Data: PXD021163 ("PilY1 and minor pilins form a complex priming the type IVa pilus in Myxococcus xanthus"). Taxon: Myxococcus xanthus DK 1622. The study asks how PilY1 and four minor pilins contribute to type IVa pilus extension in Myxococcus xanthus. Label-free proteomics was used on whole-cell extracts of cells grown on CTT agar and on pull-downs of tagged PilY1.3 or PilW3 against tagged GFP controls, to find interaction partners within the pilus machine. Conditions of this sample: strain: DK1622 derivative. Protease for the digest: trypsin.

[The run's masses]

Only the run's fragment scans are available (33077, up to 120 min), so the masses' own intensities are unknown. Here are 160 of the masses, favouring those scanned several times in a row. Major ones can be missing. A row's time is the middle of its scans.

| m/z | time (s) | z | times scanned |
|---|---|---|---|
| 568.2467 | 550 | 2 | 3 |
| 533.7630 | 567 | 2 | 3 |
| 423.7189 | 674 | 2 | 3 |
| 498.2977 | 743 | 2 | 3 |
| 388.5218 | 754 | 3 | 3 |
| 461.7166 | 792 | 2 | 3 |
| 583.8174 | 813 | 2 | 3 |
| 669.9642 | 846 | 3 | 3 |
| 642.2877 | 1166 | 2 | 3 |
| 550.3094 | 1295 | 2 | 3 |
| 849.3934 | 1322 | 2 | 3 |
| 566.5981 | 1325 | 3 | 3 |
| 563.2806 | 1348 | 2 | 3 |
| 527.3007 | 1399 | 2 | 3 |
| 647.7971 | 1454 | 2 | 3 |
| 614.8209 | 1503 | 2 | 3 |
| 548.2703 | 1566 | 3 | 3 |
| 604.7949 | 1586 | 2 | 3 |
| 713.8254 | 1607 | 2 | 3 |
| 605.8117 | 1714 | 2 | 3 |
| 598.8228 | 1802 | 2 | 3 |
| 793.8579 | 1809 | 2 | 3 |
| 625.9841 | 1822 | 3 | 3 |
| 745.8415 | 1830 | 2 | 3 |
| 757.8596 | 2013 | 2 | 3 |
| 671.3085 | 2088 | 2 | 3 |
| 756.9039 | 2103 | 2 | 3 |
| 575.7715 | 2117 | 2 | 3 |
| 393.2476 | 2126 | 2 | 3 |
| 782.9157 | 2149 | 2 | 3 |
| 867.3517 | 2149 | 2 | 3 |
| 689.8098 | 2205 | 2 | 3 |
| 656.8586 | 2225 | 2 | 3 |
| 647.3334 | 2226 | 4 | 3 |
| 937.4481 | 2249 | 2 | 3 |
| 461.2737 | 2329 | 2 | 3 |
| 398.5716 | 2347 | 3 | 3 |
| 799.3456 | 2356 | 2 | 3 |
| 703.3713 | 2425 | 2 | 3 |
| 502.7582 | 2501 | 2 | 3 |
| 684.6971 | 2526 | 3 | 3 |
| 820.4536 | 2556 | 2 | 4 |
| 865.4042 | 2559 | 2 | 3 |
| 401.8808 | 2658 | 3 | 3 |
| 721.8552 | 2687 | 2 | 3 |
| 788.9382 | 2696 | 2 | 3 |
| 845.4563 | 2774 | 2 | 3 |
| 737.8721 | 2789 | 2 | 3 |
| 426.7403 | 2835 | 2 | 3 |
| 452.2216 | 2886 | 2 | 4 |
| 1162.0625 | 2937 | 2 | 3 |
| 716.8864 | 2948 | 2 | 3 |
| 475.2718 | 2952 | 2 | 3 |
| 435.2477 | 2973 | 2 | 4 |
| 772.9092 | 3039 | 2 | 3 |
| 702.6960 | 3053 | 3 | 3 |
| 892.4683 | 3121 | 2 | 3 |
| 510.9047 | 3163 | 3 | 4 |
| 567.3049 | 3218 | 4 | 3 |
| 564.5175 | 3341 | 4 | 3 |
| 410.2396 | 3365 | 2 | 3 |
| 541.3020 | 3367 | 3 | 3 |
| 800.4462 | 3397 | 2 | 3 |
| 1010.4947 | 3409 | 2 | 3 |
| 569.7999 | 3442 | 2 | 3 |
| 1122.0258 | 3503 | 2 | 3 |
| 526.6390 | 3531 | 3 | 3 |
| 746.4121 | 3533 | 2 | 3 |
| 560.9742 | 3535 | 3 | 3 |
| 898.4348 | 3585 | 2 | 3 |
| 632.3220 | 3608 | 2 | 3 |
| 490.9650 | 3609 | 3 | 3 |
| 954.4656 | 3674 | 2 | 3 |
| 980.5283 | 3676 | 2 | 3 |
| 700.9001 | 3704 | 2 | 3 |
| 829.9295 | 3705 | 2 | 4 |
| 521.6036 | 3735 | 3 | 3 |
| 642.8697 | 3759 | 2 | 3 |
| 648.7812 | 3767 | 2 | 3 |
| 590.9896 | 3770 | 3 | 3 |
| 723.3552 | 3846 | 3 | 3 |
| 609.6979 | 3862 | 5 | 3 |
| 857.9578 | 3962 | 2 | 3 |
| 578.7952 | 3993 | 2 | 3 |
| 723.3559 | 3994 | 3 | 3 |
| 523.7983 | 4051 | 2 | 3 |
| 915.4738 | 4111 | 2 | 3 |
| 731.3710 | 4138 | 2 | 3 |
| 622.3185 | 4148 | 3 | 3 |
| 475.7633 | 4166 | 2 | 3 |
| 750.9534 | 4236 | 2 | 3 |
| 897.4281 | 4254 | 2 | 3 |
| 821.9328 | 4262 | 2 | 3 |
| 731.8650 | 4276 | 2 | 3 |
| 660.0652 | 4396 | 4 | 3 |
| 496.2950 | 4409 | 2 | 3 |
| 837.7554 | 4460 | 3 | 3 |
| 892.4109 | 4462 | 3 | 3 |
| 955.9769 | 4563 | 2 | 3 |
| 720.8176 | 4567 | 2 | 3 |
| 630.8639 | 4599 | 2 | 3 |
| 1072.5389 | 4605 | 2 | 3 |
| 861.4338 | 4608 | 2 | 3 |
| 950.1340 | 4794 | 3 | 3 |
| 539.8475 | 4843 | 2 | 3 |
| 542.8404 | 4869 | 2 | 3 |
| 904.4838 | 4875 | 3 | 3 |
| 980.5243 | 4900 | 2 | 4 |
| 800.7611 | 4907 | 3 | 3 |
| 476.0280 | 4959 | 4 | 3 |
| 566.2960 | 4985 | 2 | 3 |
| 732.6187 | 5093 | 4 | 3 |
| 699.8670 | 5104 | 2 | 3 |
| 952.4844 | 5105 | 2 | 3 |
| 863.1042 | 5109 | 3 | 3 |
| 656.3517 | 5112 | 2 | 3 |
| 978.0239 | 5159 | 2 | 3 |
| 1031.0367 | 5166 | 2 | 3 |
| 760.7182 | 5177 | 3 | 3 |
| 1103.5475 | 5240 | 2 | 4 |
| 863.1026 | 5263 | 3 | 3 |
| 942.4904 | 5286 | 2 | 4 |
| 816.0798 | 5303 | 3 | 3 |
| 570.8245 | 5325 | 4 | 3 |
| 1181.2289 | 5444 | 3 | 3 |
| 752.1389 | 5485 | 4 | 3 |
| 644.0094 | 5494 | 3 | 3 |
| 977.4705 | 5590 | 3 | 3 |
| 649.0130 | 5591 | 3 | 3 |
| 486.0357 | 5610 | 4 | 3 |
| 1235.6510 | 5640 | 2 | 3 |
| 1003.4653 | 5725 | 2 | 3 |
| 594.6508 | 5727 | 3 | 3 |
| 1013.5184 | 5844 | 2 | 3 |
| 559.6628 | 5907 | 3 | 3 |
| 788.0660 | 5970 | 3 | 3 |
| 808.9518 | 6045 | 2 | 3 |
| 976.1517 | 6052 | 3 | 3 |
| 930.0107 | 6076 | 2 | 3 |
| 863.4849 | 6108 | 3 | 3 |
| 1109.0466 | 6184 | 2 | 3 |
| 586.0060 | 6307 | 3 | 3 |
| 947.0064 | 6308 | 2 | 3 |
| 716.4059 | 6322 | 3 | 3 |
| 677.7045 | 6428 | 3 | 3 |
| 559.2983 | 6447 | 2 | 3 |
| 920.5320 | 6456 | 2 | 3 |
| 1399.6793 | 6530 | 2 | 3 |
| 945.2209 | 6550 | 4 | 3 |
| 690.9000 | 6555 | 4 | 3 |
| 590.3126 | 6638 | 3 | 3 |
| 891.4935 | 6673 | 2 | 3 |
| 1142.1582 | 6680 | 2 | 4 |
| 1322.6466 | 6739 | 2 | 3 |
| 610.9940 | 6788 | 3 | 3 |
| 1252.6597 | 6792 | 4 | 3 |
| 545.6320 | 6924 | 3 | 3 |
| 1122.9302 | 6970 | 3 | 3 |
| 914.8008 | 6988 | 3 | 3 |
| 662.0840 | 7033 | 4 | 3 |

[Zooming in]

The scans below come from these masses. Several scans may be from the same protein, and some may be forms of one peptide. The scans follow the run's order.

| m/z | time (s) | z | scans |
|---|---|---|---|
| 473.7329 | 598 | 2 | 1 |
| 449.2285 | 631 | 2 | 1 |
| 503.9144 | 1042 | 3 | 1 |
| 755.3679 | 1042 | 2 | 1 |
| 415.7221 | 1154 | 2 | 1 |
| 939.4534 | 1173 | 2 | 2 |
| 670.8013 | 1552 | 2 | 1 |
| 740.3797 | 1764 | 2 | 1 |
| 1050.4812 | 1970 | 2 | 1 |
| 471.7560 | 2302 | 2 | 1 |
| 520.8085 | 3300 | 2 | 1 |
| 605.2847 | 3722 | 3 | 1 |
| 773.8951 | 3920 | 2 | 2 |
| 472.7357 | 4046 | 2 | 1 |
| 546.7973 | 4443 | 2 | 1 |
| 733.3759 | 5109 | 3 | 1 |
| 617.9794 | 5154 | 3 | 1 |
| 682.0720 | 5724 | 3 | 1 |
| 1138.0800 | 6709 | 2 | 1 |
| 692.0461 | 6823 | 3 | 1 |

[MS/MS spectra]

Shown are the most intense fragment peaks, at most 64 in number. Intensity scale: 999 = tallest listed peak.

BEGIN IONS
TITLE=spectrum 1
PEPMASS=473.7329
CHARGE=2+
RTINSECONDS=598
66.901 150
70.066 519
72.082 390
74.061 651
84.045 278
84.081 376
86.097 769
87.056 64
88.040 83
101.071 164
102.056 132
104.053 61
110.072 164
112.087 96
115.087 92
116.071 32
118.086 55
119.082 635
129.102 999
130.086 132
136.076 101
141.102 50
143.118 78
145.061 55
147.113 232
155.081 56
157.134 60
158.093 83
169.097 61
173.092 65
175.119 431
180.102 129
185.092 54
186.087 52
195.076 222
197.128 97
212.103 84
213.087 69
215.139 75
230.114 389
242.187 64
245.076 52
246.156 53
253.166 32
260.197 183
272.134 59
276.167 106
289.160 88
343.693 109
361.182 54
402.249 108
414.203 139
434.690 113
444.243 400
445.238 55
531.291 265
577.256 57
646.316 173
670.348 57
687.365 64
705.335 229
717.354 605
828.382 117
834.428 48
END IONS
Marked peaks:
* 74.06 = a1
* 84.05 = E-H2O immonium
* 86.10 = L/I immonium
* 87.06 = N immonium
* 88.04 = D immonium
* 101.07 = Q immonium
* 102.06 = E immonium
* 112.09 = R-NH3 immonium
* 158.09 = y1-NH3
* 175.12 = y1
* 212.10 = b2-H2O
* 213.09 = b2-NH3
* 230.11 = b2
* 272.13 = y2-NH3
* 289.16 = y2
* 402.25 = y3
* 414.20 = y7-H2O^2+
* 531.29 = y4
* 646.32 = y5
* 717.35 = y6
* 828.38 = y7-NH3
Candidate peptides:
* TQADELNR [very strong]

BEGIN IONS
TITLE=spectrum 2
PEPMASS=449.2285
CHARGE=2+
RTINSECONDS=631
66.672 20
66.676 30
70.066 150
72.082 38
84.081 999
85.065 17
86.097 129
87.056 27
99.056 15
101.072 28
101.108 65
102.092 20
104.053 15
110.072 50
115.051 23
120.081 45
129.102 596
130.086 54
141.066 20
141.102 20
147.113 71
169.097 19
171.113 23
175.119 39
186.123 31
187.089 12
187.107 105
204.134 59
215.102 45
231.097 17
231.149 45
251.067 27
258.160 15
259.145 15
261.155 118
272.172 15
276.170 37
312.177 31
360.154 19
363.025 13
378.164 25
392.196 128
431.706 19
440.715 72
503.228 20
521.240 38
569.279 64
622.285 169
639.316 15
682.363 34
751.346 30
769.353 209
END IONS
Marked peaks:
* 84.08 = K-NH3 immonium
* 101.11 = a1
* 104.05 = M immonium
* 120.08 = F immonium
* 129.10 = y1-H2O
* 130.09 = y1-NH3
* 147.11 = y1
* 186.12 = y2-H2O
* 187.11 = y2-NH3
* 204.13 = y2
* 258.16 = b2-H2O
* 259.15 = b2-NH3
* 261.16 = y3
* 276.17 = b2
* 360.15 = internal FTE-H2O
* 378.16 = internal FTE
* 392.20 = y4
* 440.72 = parent-NH3^2+
* 503.23 = y5-H2O
* 521.24 = y5
* 622.29 = y6
* 751.35 = b7
* 769.35 = y7
Candidate peptides:
* KFTEMGGK [very strong]

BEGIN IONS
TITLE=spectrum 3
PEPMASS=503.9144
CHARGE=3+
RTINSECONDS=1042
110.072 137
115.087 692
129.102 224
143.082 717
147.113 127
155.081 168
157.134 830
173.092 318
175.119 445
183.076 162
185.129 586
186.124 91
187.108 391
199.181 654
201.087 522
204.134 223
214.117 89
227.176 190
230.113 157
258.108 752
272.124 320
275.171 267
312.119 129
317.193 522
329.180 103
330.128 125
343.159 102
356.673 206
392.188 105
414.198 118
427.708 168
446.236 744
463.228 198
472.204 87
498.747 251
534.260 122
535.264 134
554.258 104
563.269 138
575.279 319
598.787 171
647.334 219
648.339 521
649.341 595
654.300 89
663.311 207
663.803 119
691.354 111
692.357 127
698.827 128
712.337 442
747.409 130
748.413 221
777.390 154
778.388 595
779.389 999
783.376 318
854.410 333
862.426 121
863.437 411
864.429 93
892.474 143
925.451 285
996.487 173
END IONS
Marked peaks:
* 110.07 = H immonium
* 157.13 = a2
* 175.12 = y1
* 185.13 = b2
* 214.12 = internal AAA
* 272.12 = internal AEA
* 312.12 = internal EAE-H2O
* 330.13 = internal EAE
* 343.16 = internal AEAA
* 356.67 = y6^2+
* 392.19 = y7^2+
* 427.71 = y8^2+
* 446.24 = y4
* 463.23 = y9^2+
* 498.75 = y10^2+
* 554.26 = y11-H2O^2+
* 563.27 = y11^2+
* 575.28 = y5
* 598.79 = y12^2+
* 654.30 = y13-H2O^2+
* 663.31 = y13^2+
* 698.83 = y14^2+
* 712.34 = y6
* 783.38 = y7
* 854.41 = y8
* 925.45 = y9
* 996.49 = y10
Candidate peptides:
* LAEAEAAAAHEPSSR [very strong]

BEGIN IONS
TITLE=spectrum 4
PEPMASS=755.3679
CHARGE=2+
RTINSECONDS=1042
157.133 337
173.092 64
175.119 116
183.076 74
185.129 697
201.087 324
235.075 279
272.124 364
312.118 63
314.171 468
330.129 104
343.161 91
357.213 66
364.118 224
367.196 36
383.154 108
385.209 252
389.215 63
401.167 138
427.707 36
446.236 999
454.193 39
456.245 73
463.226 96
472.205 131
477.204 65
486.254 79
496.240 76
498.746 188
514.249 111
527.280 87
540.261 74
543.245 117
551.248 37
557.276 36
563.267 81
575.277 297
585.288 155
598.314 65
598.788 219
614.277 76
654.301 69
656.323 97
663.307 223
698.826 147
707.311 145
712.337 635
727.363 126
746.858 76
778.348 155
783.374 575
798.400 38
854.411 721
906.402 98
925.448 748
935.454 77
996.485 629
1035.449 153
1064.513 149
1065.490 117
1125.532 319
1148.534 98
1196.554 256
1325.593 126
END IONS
Same neutral mass as scan 3, in a different charge state and at about the same time. The peaks in common include scan 3's y9, y9^2+, y10, y10^2+, y11^2+, y12^2+, y13^2+ and y14^2+.
Marked peaks:
* 157.13 = a2
* 173.09 = internal AE-CO
* 175.12 = y1
* 183.08 = internal AE-H2O
* 185.13 = b2
* 201.09 = internal AE
* 272.12 = internal AEA
* 312.12 = internal EAE-H2O
* 314.17 = b3
* 330.13 = internal EAE
* 343.16 = internal AEAA
* 357.21 = a4
* 367.20 = b4-H2O
* 385.21 = b4
* 401.17 = internal AEAE
* 427.71 = y8^2+
* 446.24 = y4
* 463.23 = y9^2+
* 486.25 = a5
* 496.24 = b5-H2O
* 498.75 = y10^2+
* 514.25 = b5
* 563.27 = y11^2+
* 575.28 = y5
* 585.29 = b6
* 598.79 = y12^2+
* 654.30 = y13-H2O^2+
* 656.32 = b7
* 663.31 = y13^2+
* 698.83 = y14^2+
* 712.34 = y6
* 727.36 = b8
* 746.86 = parent-NH3^2+
* 783.37 = y7
* 798.40 = b9
* 854.41 = y8
* 925.45 = y9
* 935.45 = b10
* 996.49 = y10
* 1125.53 = y11
* 1196.55 = y12
Candidate peptides:
* LAEAEAAAAHEPSSR [very strong]
Further peaks fit a co-eluting peptide: M(+15.99)SELEQAC(+57.02)SAGNAK [z=2] - b2 235.08, b3 364.12, y4 389.22, b4 477.20, y7 707.31, y8 778.35, y10 1035.45, y11 1148.53

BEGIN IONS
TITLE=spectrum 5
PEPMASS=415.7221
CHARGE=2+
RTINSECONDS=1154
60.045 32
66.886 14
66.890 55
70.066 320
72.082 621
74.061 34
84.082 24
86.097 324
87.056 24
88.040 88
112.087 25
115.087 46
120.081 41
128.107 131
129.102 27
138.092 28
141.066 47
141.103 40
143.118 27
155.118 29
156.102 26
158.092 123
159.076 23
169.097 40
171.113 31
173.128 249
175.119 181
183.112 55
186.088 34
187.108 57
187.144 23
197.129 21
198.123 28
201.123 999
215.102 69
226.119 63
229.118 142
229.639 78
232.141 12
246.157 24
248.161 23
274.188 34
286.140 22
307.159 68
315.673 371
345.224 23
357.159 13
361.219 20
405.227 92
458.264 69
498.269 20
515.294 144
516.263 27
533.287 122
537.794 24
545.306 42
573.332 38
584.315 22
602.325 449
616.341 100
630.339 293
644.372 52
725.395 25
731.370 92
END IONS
Marked peaks:
* 60.05 = S immonium
* 70.07 = P immonium
* 72.08 = V immonium
* 86.10 = L/I immonium
* 88.04 = a1
* 112.09 = R-NH3 immonium
* 158.09 = y1-NH3
* 169.10 = internal SV-H2O
* 175.12 = y1
* 187.11 = internal SV
* 201.12 = a2
* 229.12 = b2
* 229.64 = y4^2+
* 274.19 = y2
* 361.22 = y3
* 498.27 = y5-NH3
* 515.29 = y5
* 584.32 = y6-H2O
* 602.33 = y6
Candidate peptides:
* DLSGPSVR [very strong]

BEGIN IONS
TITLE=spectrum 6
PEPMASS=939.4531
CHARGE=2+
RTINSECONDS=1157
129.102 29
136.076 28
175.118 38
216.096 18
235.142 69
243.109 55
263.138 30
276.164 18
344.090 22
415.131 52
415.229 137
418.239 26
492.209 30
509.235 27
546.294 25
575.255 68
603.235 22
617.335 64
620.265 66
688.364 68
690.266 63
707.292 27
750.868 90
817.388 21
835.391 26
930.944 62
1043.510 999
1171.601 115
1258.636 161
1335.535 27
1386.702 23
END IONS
Marked peaks:
* 136.08 = Y immonium
* 175.12 = y1
* 216.10 = internal QS
* 235.14 = a2
* 243.11 = internal NQ
* 263.14 = b2
* 276.16 = y2
* 418.24 = y4
* 492.21 = b4
* 546.29 = y5
* 603.24 = b5-NH3
* 617.34 = y6
* 620.27 = b5
* 688.36 = y7
* 690.27 = b6-NH3
* 707.29 = b6
* 750.87 = y14^2+
* 817.39 = b7-H2O
* 835.39 = b7
* 930.94 = parent-NH3^2+
* 1043.51 = y10
* 1171.60 = y11
* 1258.64 = y12
* 1386.70 = y13
Candidate peptides:
* VYDNQSKPEEAAQAATR [very strong]

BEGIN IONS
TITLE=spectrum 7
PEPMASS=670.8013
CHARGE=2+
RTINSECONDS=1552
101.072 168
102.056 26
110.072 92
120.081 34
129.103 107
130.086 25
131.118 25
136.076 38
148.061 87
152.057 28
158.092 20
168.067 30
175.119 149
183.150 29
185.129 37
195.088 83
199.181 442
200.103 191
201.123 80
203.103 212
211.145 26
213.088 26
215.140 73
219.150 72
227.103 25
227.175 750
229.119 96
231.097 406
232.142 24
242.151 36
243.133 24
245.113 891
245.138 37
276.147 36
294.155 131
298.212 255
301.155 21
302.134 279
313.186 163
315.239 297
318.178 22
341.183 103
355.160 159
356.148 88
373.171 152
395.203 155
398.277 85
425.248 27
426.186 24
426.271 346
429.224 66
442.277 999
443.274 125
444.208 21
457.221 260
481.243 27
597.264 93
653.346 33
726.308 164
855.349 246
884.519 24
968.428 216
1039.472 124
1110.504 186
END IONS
Marked peaks:
* 102.06 = E immonium
* 136.08 = Y immonium
* 158.09 = y1-NH3
* 175.12 = y1
* 203.10 = a2
* 213.09 = b2-H2O
* 231.10 = b2
* 232.14 = y2
* 302.13 = b3
* 355.16 = b4-H2O
* 373.17 = b4
* 395.20 = y3
* 597.26 = y5
* 726.31 = y6
* 855.35 = y7
* 968.43 = y8
* 1039.47 = y9
* 1110.50 = y10
Candidate peptides:
* TEAALEESDYGR [very strong]

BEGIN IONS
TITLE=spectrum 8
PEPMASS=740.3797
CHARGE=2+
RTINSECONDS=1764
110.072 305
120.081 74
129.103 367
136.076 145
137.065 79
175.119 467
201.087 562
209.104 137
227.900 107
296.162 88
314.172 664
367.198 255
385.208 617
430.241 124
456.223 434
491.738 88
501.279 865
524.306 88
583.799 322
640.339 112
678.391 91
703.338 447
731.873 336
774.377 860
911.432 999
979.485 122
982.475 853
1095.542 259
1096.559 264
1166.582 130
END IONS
Marked peaks:
* 110.07 = H immonium
* 175.12 = y1
* 201.09 = b2
* 209.10 = internal AH
* 296.16 = b3-H2O
* 314.17 = b3
* 367.20 = b4-H2O
* 385.21 = b4
* 430.24 = y4
* 456.22 = y9^2+
* 491.74 = y10^2+
* 501.28 = y5
* 583.80 = y12^2+
* 640.34 = y13^2+
* 703.34 = y7
* 731.87 = parent-NH3^2+
* 774.38 = y8
* 911.43 = y9
* 979.49 = b10
* 982.48 = y10
* 1095.54 = y11
* 1166.58 = y12
Candidate peptides:
* EALALAHASDAPSAR [very strong]

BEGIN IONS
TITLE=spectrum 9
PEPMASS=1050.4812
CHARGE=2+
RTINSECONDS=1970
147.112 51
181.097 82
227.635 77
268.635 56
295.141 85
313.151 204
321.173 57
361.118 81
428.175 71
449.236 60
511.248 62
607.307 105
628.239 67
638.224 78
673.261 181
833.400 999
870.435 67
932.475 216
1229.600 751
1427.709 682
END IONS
Marked peaks:
* 147.11 = y1
* 295.14 = internal PTN-H2O
* 313.15 = internal PTN
* 321.17 = y3
* 361.12 = b3
* 428.18 = internal NDPT
* 449.24 = y4
* 511.25 = internal PTNPT
* 607.31 = y6
* 673.26 = b6
* 833.40 = y8
* 870.44 = y17^2+
* 932.48 = y9
* 1229.60 = y12
* 1427.71 = y14
Candidate peptides:
* MNDPTNPTPAEVPESAQSSK [strong]

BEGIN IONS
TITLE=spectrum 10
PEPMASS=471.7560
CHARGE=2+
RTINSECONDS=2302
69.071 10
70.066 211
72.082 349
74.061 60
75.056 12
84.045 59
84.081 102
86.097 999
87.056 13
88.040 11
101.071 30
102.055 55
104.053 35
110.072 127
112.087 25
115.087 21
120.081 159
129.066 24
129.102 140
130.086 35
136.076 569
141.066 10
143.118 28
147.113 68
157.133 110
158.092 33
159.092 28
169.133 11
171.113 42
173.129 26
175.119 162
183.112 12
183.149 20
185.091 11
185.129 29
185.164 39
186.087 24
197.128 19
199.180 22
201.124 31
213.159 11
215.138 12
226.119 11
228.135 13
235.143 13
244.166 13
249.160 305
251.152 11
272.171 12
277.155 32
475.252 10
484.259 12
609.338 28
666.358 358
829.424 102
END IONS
Marked peaks:
* 74.06 = T immonium
* 86.10 = L/I immonium
* 112.09 = R-NH3 immonium
* 136.08 = Y immonium
* 143.12 = internal GL-CO
* 158.09 = y1-NH3
* 171.11 = internal GL
* 175.12 = y1
* 197.13 = internal LT-H2O
* 215.14 = internal LT
* 228.14 = internal GGL
* 249.16 = a2
* 277.16 = b2
* 609.34 = y5
* 666.36 = y6
* 829.42 = y7
Candidate peptides:
* LYGGLTYR [strong]

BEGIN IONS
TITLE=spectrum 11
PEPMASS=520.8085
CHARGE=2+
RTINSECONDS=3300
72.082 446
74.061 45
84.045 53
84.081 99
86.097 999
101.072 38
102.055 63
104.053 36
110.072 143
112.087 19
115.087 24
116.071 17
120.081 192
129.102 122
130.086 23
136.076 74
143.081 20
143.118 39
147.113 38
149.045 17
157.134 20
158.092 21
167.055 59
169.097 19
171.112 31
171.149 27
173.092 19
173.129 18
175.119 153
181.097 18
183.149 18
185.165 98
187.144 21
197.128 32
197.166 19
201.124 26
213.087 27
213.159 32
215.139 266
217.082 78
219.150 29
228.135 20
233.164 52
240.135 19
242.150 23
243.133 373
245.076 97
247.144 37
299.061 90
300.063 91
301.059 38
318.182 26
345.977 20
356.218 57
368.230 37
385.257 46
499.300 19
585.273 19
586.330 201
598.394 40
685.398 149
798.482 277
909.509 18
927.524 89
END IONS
Marked peaks:
* 72.08 = V immonium
* 84.05 = E-H2O immonium
* 86.10 = L/I immonium
* 102.06 = E immonium
* 112.09 = R-NH3 immonium
* 158.09 = y1-NH3
* 175.12 = y1
* 185.17 = internal LV-CO
* 213.16 = internal LV
* 215.14 = a2
* 243.13 = b2
* 356.22 = b3
* 368.23 = y3-NH3
* 385.26 = y3
* 499.30 = y4
* 586.33 = y5
* 685.40 = y6
* 798.48 = y7
* 909.51 = y8-H2O
* 927.52 = y8
Candidate peptides:
* IELVSNPLR [very strong]

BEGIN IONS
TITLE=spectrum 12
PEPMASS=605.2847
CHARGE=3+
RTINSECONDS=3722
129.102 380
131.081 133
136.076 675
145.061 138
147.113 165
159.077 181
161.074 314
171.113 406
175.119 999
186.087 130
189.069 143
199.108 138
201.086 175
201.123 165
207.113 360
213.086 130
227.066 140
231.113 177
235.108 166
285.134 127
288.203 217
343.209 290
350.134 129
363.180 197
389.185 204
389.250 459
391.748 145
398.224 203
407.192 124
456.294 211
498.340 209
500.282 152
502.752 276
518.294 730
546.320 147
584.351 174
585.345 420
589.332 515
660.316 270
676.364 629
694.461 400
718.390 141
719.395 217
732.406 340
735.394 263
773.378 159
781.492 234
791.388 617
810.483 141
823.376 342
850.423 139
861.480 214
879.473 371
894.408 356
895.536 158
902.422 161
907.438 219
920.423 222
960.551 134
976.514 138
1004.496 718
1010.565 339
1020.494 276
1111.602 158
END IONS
Marked peaks:
* 136.08 = Y immonium
* 175.12 = y1
* 288.20 = y2
* 350.13 = internal DYA
* 389.25 = y3
* 398.22 = b3
* 500.28 = y4-H2O
* 518.29 = y4
* 589.33 = y5
* 660.32 = b5
* 676.36 = y6
* 773.38 = y7-H2O
* 791.39 = y7
* 823.38 = b6
* 894.41 = b7
* 902.42 = y8-H2O
* 920.42 = y8
Candidate peptides:
* LFHFDYAEDSAETIR [very strong]
Further peaks fit a co-eluting peptide: GSGQFFELPAR [z=2] - b2 145.06, y3 343.21, y4 456.29, y6 732.41, y7 879.47

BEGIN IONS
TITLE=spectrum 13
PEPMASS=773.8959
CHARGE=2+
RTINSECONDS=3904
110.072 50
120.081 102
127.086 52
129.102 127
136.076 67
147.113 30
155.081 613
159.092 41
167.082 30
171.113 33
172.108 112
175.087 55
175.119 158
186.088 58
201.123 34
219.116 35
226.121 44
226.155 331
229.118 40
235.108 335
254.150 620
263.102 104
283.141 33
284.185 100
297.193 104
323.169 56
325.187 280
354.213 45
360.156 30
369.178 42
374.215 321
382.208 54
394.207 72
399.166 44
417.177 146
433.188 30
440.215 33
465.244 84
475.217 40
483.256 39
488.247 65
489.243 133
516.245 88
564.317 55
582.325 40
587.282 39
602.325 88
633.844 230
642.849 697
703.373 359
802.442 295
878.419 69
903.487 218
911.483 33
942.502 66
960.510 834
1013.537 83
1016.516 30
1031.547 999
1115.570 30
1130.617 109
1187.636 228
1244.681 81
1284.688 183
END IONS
Marked peaks:
* 120.08 = F immonium
* 127.09 = internal PG-CO
* 155.08 = internal PG
* 171.11 = internal VA
* 175.12 = y1
* 201.12 = internal TV
* 229.12 = internal LD
* 235.11 = a2
* 254.15 = internal PGV
* 263.10 = b2
* 325.19 = internal PGVA
* 360.16 = b3
* 374.22 = y3
* 382.21 = internal PGVAG
* 399.17 = b4-H2O
* 417.18 = b4
* 483.26 = internal PGVAGT
* 488.25 = a5
* 489.24 = y4
* 516.25 = b5
* 587.28 = b6
* 602.33 = y5
* 633.84 = y13-H2O^2+
* 642.85 = y13^2+
* 703.37 = y6
* 802.44 = y7
* 903.49 = y8
* 942.50 = y9-H2O
* 960.51 = y9
* 1013.54 = y10-H2O
* 1031.55 = y10
* 1130.62 = y11
* 1187.64 = y12
* 1284.69 = y13
Candidate peptides:
* DFPGVAGTVTLDAQR [very strong]

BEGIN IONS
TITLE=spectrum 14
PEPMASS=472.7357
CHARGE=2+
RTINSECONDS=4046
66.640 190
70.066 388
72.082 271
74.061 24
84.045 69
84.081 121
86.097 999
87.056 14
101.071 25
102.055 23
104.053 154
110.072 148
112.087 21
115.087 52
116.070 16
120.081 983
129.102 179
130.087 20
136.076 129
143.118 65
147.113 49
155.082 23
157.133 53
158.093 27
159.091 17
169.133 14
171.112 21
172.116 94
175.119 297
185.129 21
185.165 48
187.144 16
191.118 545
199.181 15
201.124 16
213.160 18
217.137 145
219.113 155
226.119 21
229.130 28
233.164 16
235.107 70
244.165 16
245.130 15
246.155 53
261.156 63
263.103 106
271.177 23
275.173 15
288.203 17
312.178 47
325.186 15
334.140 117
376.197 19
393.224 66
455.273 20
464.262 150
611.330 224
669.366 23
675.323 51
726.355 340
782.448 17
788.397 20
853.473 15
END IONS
Marked peaks:
* 112.09 = R-NH3 immonium
* 120.08 = F immonium
* 158.09 = y1-NH3
* 175.12 = y1
* 191.12 = a2
* 219.11 = b2
* 229.13 = y2-NH3
* 235.11 = internal FD-CO
* 246.16 = y2
* 263.10 = internal FD
* 334.14 = b3
* 376.20 = y3-NH3
* 393.22 = y3
* 464.26 = y4
* 611.33 = y5
* 726.36 = y6
Candidate peptides:
* AFDFAFAR [very strong]

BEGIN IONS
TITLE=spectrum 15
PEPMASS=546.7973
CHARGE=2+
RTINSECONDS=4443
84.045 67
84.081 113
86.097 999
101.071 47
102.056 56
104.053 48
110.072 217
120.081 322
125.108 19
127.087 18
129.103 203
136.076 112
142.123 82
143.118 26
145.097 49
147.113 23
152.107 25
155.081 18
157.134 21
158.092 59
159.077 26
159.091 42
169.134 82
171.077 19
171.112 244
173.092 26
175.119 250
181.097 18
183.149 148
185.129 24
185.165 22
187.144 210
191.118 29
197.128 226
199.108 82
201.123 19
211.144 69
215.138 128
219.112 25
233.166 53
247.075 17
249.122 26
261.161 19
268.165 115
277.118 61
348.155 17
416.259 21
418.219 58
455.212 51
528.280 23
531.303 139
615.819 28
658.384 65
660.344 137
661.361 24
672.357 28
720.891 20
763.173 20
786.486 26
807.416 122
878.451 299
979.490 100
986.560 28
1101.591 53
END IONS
Marked peaks:
* 84.05 = E-H2O immonium
* 86.10 = L/I immonium
* 102.06 = E immonium
* 120.08 = F immonium
* 143.12 = internal LG-CO
* 145.10 = internal TA-CO
* 155.08 = internal TA-H2O
* 158.09 = y1-NH3
* 159.09 = W immonium
* 171.11 = internal LG
* 173.09 = internal TA
* 175.12 = y1
* 187.14 = a2
* 191.12 = internal AF-CO
* 197.13 = b2-H2O
* 215.14 = b2
* 219.11 = internal AF
* 249.12 = internal FE-CO
* 268.17 = b3-H2O
* 277.12 = internal FE
* 348.16 = internal AFE
* 418.22 = y3
* 531.30 = y4
* 660.34 = y5
* 807.42 = y6
* 878.45 = y7
* 979.49 = y8
Candidate peptides:
* LTAFELGWR [very strong]

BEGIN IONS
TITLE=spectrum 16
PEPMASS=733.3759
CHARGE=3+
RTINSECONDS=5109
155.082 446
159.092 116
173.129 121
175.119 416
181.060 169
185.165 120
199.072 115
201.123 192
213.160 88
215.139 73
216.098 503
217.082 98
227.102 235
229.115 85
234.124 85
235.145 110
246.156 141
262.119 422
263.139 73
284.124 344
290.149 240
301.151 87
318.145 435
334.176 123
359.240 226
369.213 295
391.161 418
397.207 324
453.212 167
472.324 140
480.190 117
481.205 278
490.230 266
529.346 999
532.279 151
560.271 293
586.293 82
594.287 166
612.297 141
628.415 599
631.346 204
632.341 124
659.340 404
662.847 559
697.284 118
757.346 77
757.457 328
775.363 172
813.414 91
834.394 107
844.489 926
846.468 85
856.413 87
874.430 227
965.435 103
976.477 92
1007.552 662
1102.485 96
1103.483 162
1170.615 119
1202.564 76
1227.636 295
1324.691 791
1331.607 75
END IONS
Marked peaks:
* 155.08 = internal PG
* 175.12 = y1
* 199.07 = b2-NH3
* 216.10 = b2
* 217.08 = internal SE
* 227.10 = internal PE
* 235.15 = internal YV-CO
* 246.16 = y2
* 263.14 = internal YV
* 284.12 = internal PEG
* 318.15 = internal PGY
* 334.18 = internal GIY
* 359.24 = y3
* 397.21 = internal PEGI
* 472.32 = y4
* 481.21 = b5-H2O
* 529.35 = y5
* 560.27 = internal PEGIY
* 594.29 = b6-H2O
* 612.30 = b6
* 628.42 = y6
* 659.34 = internal PEGIYV
* 662.85 = y12^2+
* 697.28 = internal PGYYSE
* 757.35 = b7-H2O
* 757.46 = y7
* 775.36 = b7
* 844.49 = y8
* 856.41 = b8-H2O
* 874.43 = b8
* 1007.55 = y9
* 1170.62 = y10
* 1227.64 = y11
* 1324.69 = y12
Candidate peptides:
* SQPEGIYVPGYYSEVGIIAR [very strong]

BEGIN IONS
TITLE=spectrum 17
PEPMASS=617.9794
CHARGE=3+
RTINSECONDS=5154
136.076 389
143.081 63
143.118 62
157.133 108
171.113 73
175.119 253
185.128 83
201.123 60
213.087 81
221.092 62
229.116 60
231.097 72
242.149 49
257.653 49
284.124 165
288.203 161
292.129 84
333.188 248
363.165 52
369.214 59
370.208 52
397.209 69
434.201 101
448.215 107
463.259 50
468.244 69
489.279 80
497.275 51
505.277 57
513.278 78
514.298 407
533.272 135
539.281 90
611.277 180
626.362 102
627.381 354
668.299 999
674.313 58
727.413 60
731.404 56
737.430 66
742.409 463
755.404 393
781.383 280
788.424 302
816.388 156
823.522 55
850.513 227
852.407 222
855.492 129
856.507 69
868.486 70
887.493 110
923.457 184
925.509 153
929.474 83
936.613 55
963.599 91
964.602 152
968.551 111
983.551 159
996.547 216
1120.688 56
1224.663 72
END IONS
Marked peaks:
* 136.08 = Y immonium
* 143.08 = b2
* 175.12 = y1
* 242.15 = internal ALG
* 284.12 = internal PDA
* 292.13 = internal AYG
* 333.19 = y3
* 363.17 = b4
* 397.21 = internal PDAL
* 434.20 = b5
* 448.22 = y4
* 468.24 = internal PDALA
* 505.28 = a6
* 533.27 = b6
* 539.28 = internal PDALAA
* 611.28 = y5
* 668.30 = y6
* 781.38 = y7
* 816.39 = b9
* 923.46 = y9
* 929.47 = b10
Candidate peptides:
* AAYGAVPDALAALGYDSAR [very strong]
Further peaks fit a co-eluting peptide: LRGGELELGAIDLPELR [z=3] - y2 288.20, b5 513.28, y4 514.30, b6 626.36, y5 627.38, y6 742.41, b7 755.40, y7 855.49, b8 868.49, b9 925.51, y9 983.55, b10 996.55, b12 1224.66

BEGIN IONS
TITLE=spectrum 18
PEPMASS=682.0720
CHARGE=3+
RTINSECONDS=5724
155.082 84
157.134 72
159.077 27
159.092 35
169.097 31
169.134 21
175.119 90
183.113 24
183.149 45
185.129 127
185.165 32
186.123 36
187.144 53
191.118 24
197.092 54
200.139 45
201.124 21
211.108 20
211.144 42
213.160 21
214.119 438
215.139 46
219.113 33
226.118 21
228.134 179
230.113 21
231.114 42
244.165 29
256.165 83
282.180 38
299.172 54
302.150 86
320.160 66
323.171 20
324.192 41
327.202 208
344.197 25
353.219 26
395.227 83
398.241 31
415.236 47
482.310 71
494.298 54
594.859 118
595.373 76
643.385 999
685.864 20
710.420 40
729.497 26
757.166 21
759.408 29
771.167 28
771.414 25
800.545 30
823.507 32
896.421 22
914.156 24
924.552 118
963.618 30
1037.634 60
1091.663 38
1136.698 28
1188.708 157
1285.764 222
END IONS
Marked peaks:
* 155.08 = internal PG
* 157.13 = internal IA-CO
* 175.12 = y1
* 183.15 = internal LP-CO
* 185.13 = internal IA
* 185.17 = internal LV-CO
* 186.12 = a2
* 187.14 = internal TL-CO
* 191.12 = internal AF-CO
* 197.09 = b2-NH3
* 200.14 = y3-NH3^2+
* 211.14 = internal LP
* 213.16 = internal LV
* 214.12 = b2
* 215.14 = internal TL
* 219.11 = internal AF
* 226.12 = internal PGA
* 299.17 = internal NIA
* 302.15 = internal AFT-H2O
* 320.16 = internal AFT
* 323.17 = internal PPGA
* 327.20 = b3
* 398.24 = b4
* 594.86 = y11^2+
* 643.39 = y12^2+
* 729.50 = y6
* 800.55 = y7
* 1091.66 = y10
* 1188.71 = y11
* 1285.76 = y12
Candidate peptides:
* VNIAFTLPPGAYATLVIKR [very strong]
Further peaks fit a co-eluting peptide: LNVITIDLPPLR [z=2] - b2 228.13, y4 482.31, y6 710.42, y7 823.51, y8 924.55, y9 1037.63, y10 1136.70

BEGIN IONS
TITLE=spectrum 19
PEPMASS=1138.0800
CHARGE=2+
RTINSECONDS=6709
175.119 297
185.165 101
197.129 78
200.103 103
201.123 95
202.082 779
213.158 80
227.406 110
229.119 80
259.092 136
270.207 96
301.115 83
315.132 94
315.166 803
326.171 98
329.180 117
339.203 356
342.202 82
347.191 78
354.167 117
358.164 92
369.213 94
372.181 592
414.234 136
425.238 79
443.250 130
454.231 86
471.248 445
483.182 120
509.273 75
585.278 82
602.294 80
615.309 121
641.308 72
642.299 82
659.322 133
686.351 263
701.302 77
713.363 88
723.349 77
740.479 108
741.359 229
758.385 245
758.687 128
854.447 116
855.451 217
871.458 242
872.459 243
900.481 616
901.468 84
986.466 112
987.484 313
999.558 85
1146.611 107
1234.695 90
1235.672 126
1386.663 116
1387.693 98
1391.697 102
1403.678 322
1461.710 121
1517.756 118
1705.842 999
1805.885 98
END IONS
Marked peaks:
* 175.12 = y1
* 259.09 = b2
* 342.20 = internal ELV
* 354.17 = b3-H2O
* 358.16 = internal DLE
* 372.18 = b3
* 443.25 = a4
* 471.25 = b4
* 900.48 = y8
* 999.56 = y9
* 1146.61 = y10
* 1461.71 = y13
* 1705.84 = y15
Candidate peptides:
* EELVVPFADEFVPTVDLEAR [weak]
* EELVVPFADEFVPTVDIEAR [weak]
I/L variants: identical fragment masses.

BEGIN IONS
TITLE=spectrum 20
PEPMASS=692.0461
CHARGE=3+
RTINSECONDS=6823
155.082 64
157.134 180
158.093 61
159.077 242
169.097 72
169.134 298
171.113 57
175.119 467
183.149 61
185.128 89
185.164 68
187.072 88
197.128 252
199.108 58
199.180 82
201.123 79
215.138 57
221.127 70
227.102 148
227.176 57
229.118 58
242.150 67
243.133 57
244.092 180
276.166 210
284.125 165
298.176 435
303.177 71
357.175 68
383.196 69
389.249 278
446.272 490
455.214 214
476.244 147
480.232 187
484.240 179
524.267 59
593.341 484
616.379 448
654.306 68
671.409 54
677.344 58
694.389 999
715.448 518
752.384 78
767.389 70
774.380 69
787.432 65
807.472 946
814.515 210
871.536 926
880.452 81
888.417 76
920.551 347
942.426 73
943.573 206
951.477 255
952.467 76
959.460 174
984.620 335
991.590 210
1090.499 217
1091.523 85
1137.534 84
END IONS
Marked peaks:
* 155.08 = b2
* 158.09 = y1-NH3
* 175.12 = y1
* 276.17 = y2
* 389.25 = y3
* 616.38 = y5
* 715.45 = y6
* 774.38 = b9
* 787.43 = y15-H2O^2+
* 814.52 = y7
* 871.54 = y8
* 888.42 = b10
* 942.43 = b11-NH3
* 959.46 = b11
* 984.62 = y9
* 1090.50 = b12
Candidate peptides:
* GPGSALYGANAMLGVVNIITR [strong]

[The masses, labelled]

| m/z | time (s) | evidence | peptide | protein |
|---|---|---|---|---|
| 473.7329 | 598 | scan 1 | TQADELNR | truD |
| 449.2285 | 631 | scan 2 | KFTEMGGK | Branched chain amino acid ABC transporter, periplasmic amino acid-binding protein (Q1CXU1) |
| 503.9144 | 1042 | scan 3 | LAEAEAAAAHEPSSR | truD |
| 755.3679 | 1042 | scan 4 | LAEAEAAAAHEPSSR | truD |
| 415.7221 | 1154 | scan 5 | DLSGPSVR | Branched chain amino acid ABC transporter, periplasmic amino acid-binding protein (Q1CXU1) |
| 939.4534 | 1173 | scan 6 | VYDNQSKPEEAAQAATR | Branched chain amino acid ABC transporter, periplasmic amino acid-binding protein (Q1CXU1) |
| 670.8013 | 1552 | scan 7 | TEAALEESDYGR | DUF58 domain-containing protein (Q1D3C8) |
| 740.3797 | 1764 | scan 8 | EALALAHASDAPSAR | DUF58 domain-containing protein (Q1D3C8) |
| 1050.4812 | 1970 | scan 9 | MNDPTNPTPAEVPESAQSSK | DUF3014 domain-containing protein (Q1D5X0) |
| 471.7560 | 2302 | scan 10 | LYGGLTYR | TonB-dependent receptor (Q1CZJ4) |
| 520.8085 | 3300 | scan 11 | IELVSNPLR | TonB-dependent receptor (Q1CZJ4) |
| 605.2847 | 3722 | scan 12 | LFHFDYAEDSAETIR | truD |
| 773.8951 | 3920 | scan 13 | DFPGVAGTVTLDAQR | Branched chain amino acid ABC transporter, periplasmic amino acid-binding protein (Q1CXU1) |
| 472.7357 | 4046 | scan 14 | AFDFAFAR | DUF58 domain-containing protein (Q1D3C8) |
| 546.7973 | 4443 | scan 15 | LTAFELGWR | TonB-dependent receptor (Q1CZJ4) |
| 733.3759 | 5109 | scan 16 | SQPEGIYVPGYYSEVGIIAR | Branched chain amino acid ABC transporter, periplasmic amino acid-binding protein (Q1CXU1) |
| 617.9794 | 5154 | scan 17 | AAYGAVPDALAALGYDSAR | Branched chain amino acid ABC transporter, periplasmic amino acid-binding protein (Q1CXU1) |
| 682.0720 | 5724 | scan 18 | VNIAFTLPPGAYATLVIKR | truD |
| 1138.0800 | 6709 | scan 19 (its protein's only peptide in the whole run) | EELVVPFADEFVPTVDLEAR (I or L uncertain) | rimM (rests on one peptide) |
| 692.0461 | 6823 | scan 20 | GPGSALYGANAMLGVVNIITR | TonB-dependent receptor (Q1CZJ4) |

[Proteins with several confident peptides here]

- Scans 1, 3, 4, 12 and 18: 4 peptides of tRNA pseudouridine synthase D (truD, Q1D5D5). These scans cover residues 354-361, 366-399 and 406-420 of its 544 residues.
- Scans 2, 5, 6, 13, 16 and 17: 6 peptides of Branched chain amino acid ABC transporter, periplasmic amino acid-binding protein (MXAN_6665, Q1CXU1). These scans cover residues 98-114, 212-219, 243-262, 319-337, 348-355 and 363-377 of its 401 residues.
- Scans 7, 8 and 14: 3 peptides of DUF58 domain-containing protein (MXAN_4679, Q1D3C8). These scans cover residues 177-191 and 315-334 of its 445 residues.
- Scans 10, 11, 15 and 20: 4 peptides of TonB-dependent receptor (MXAN_6044, Q1CZJ4). These scans cover residues 144-164, 468-476, 583-590 and 622-630 of its 682 residues.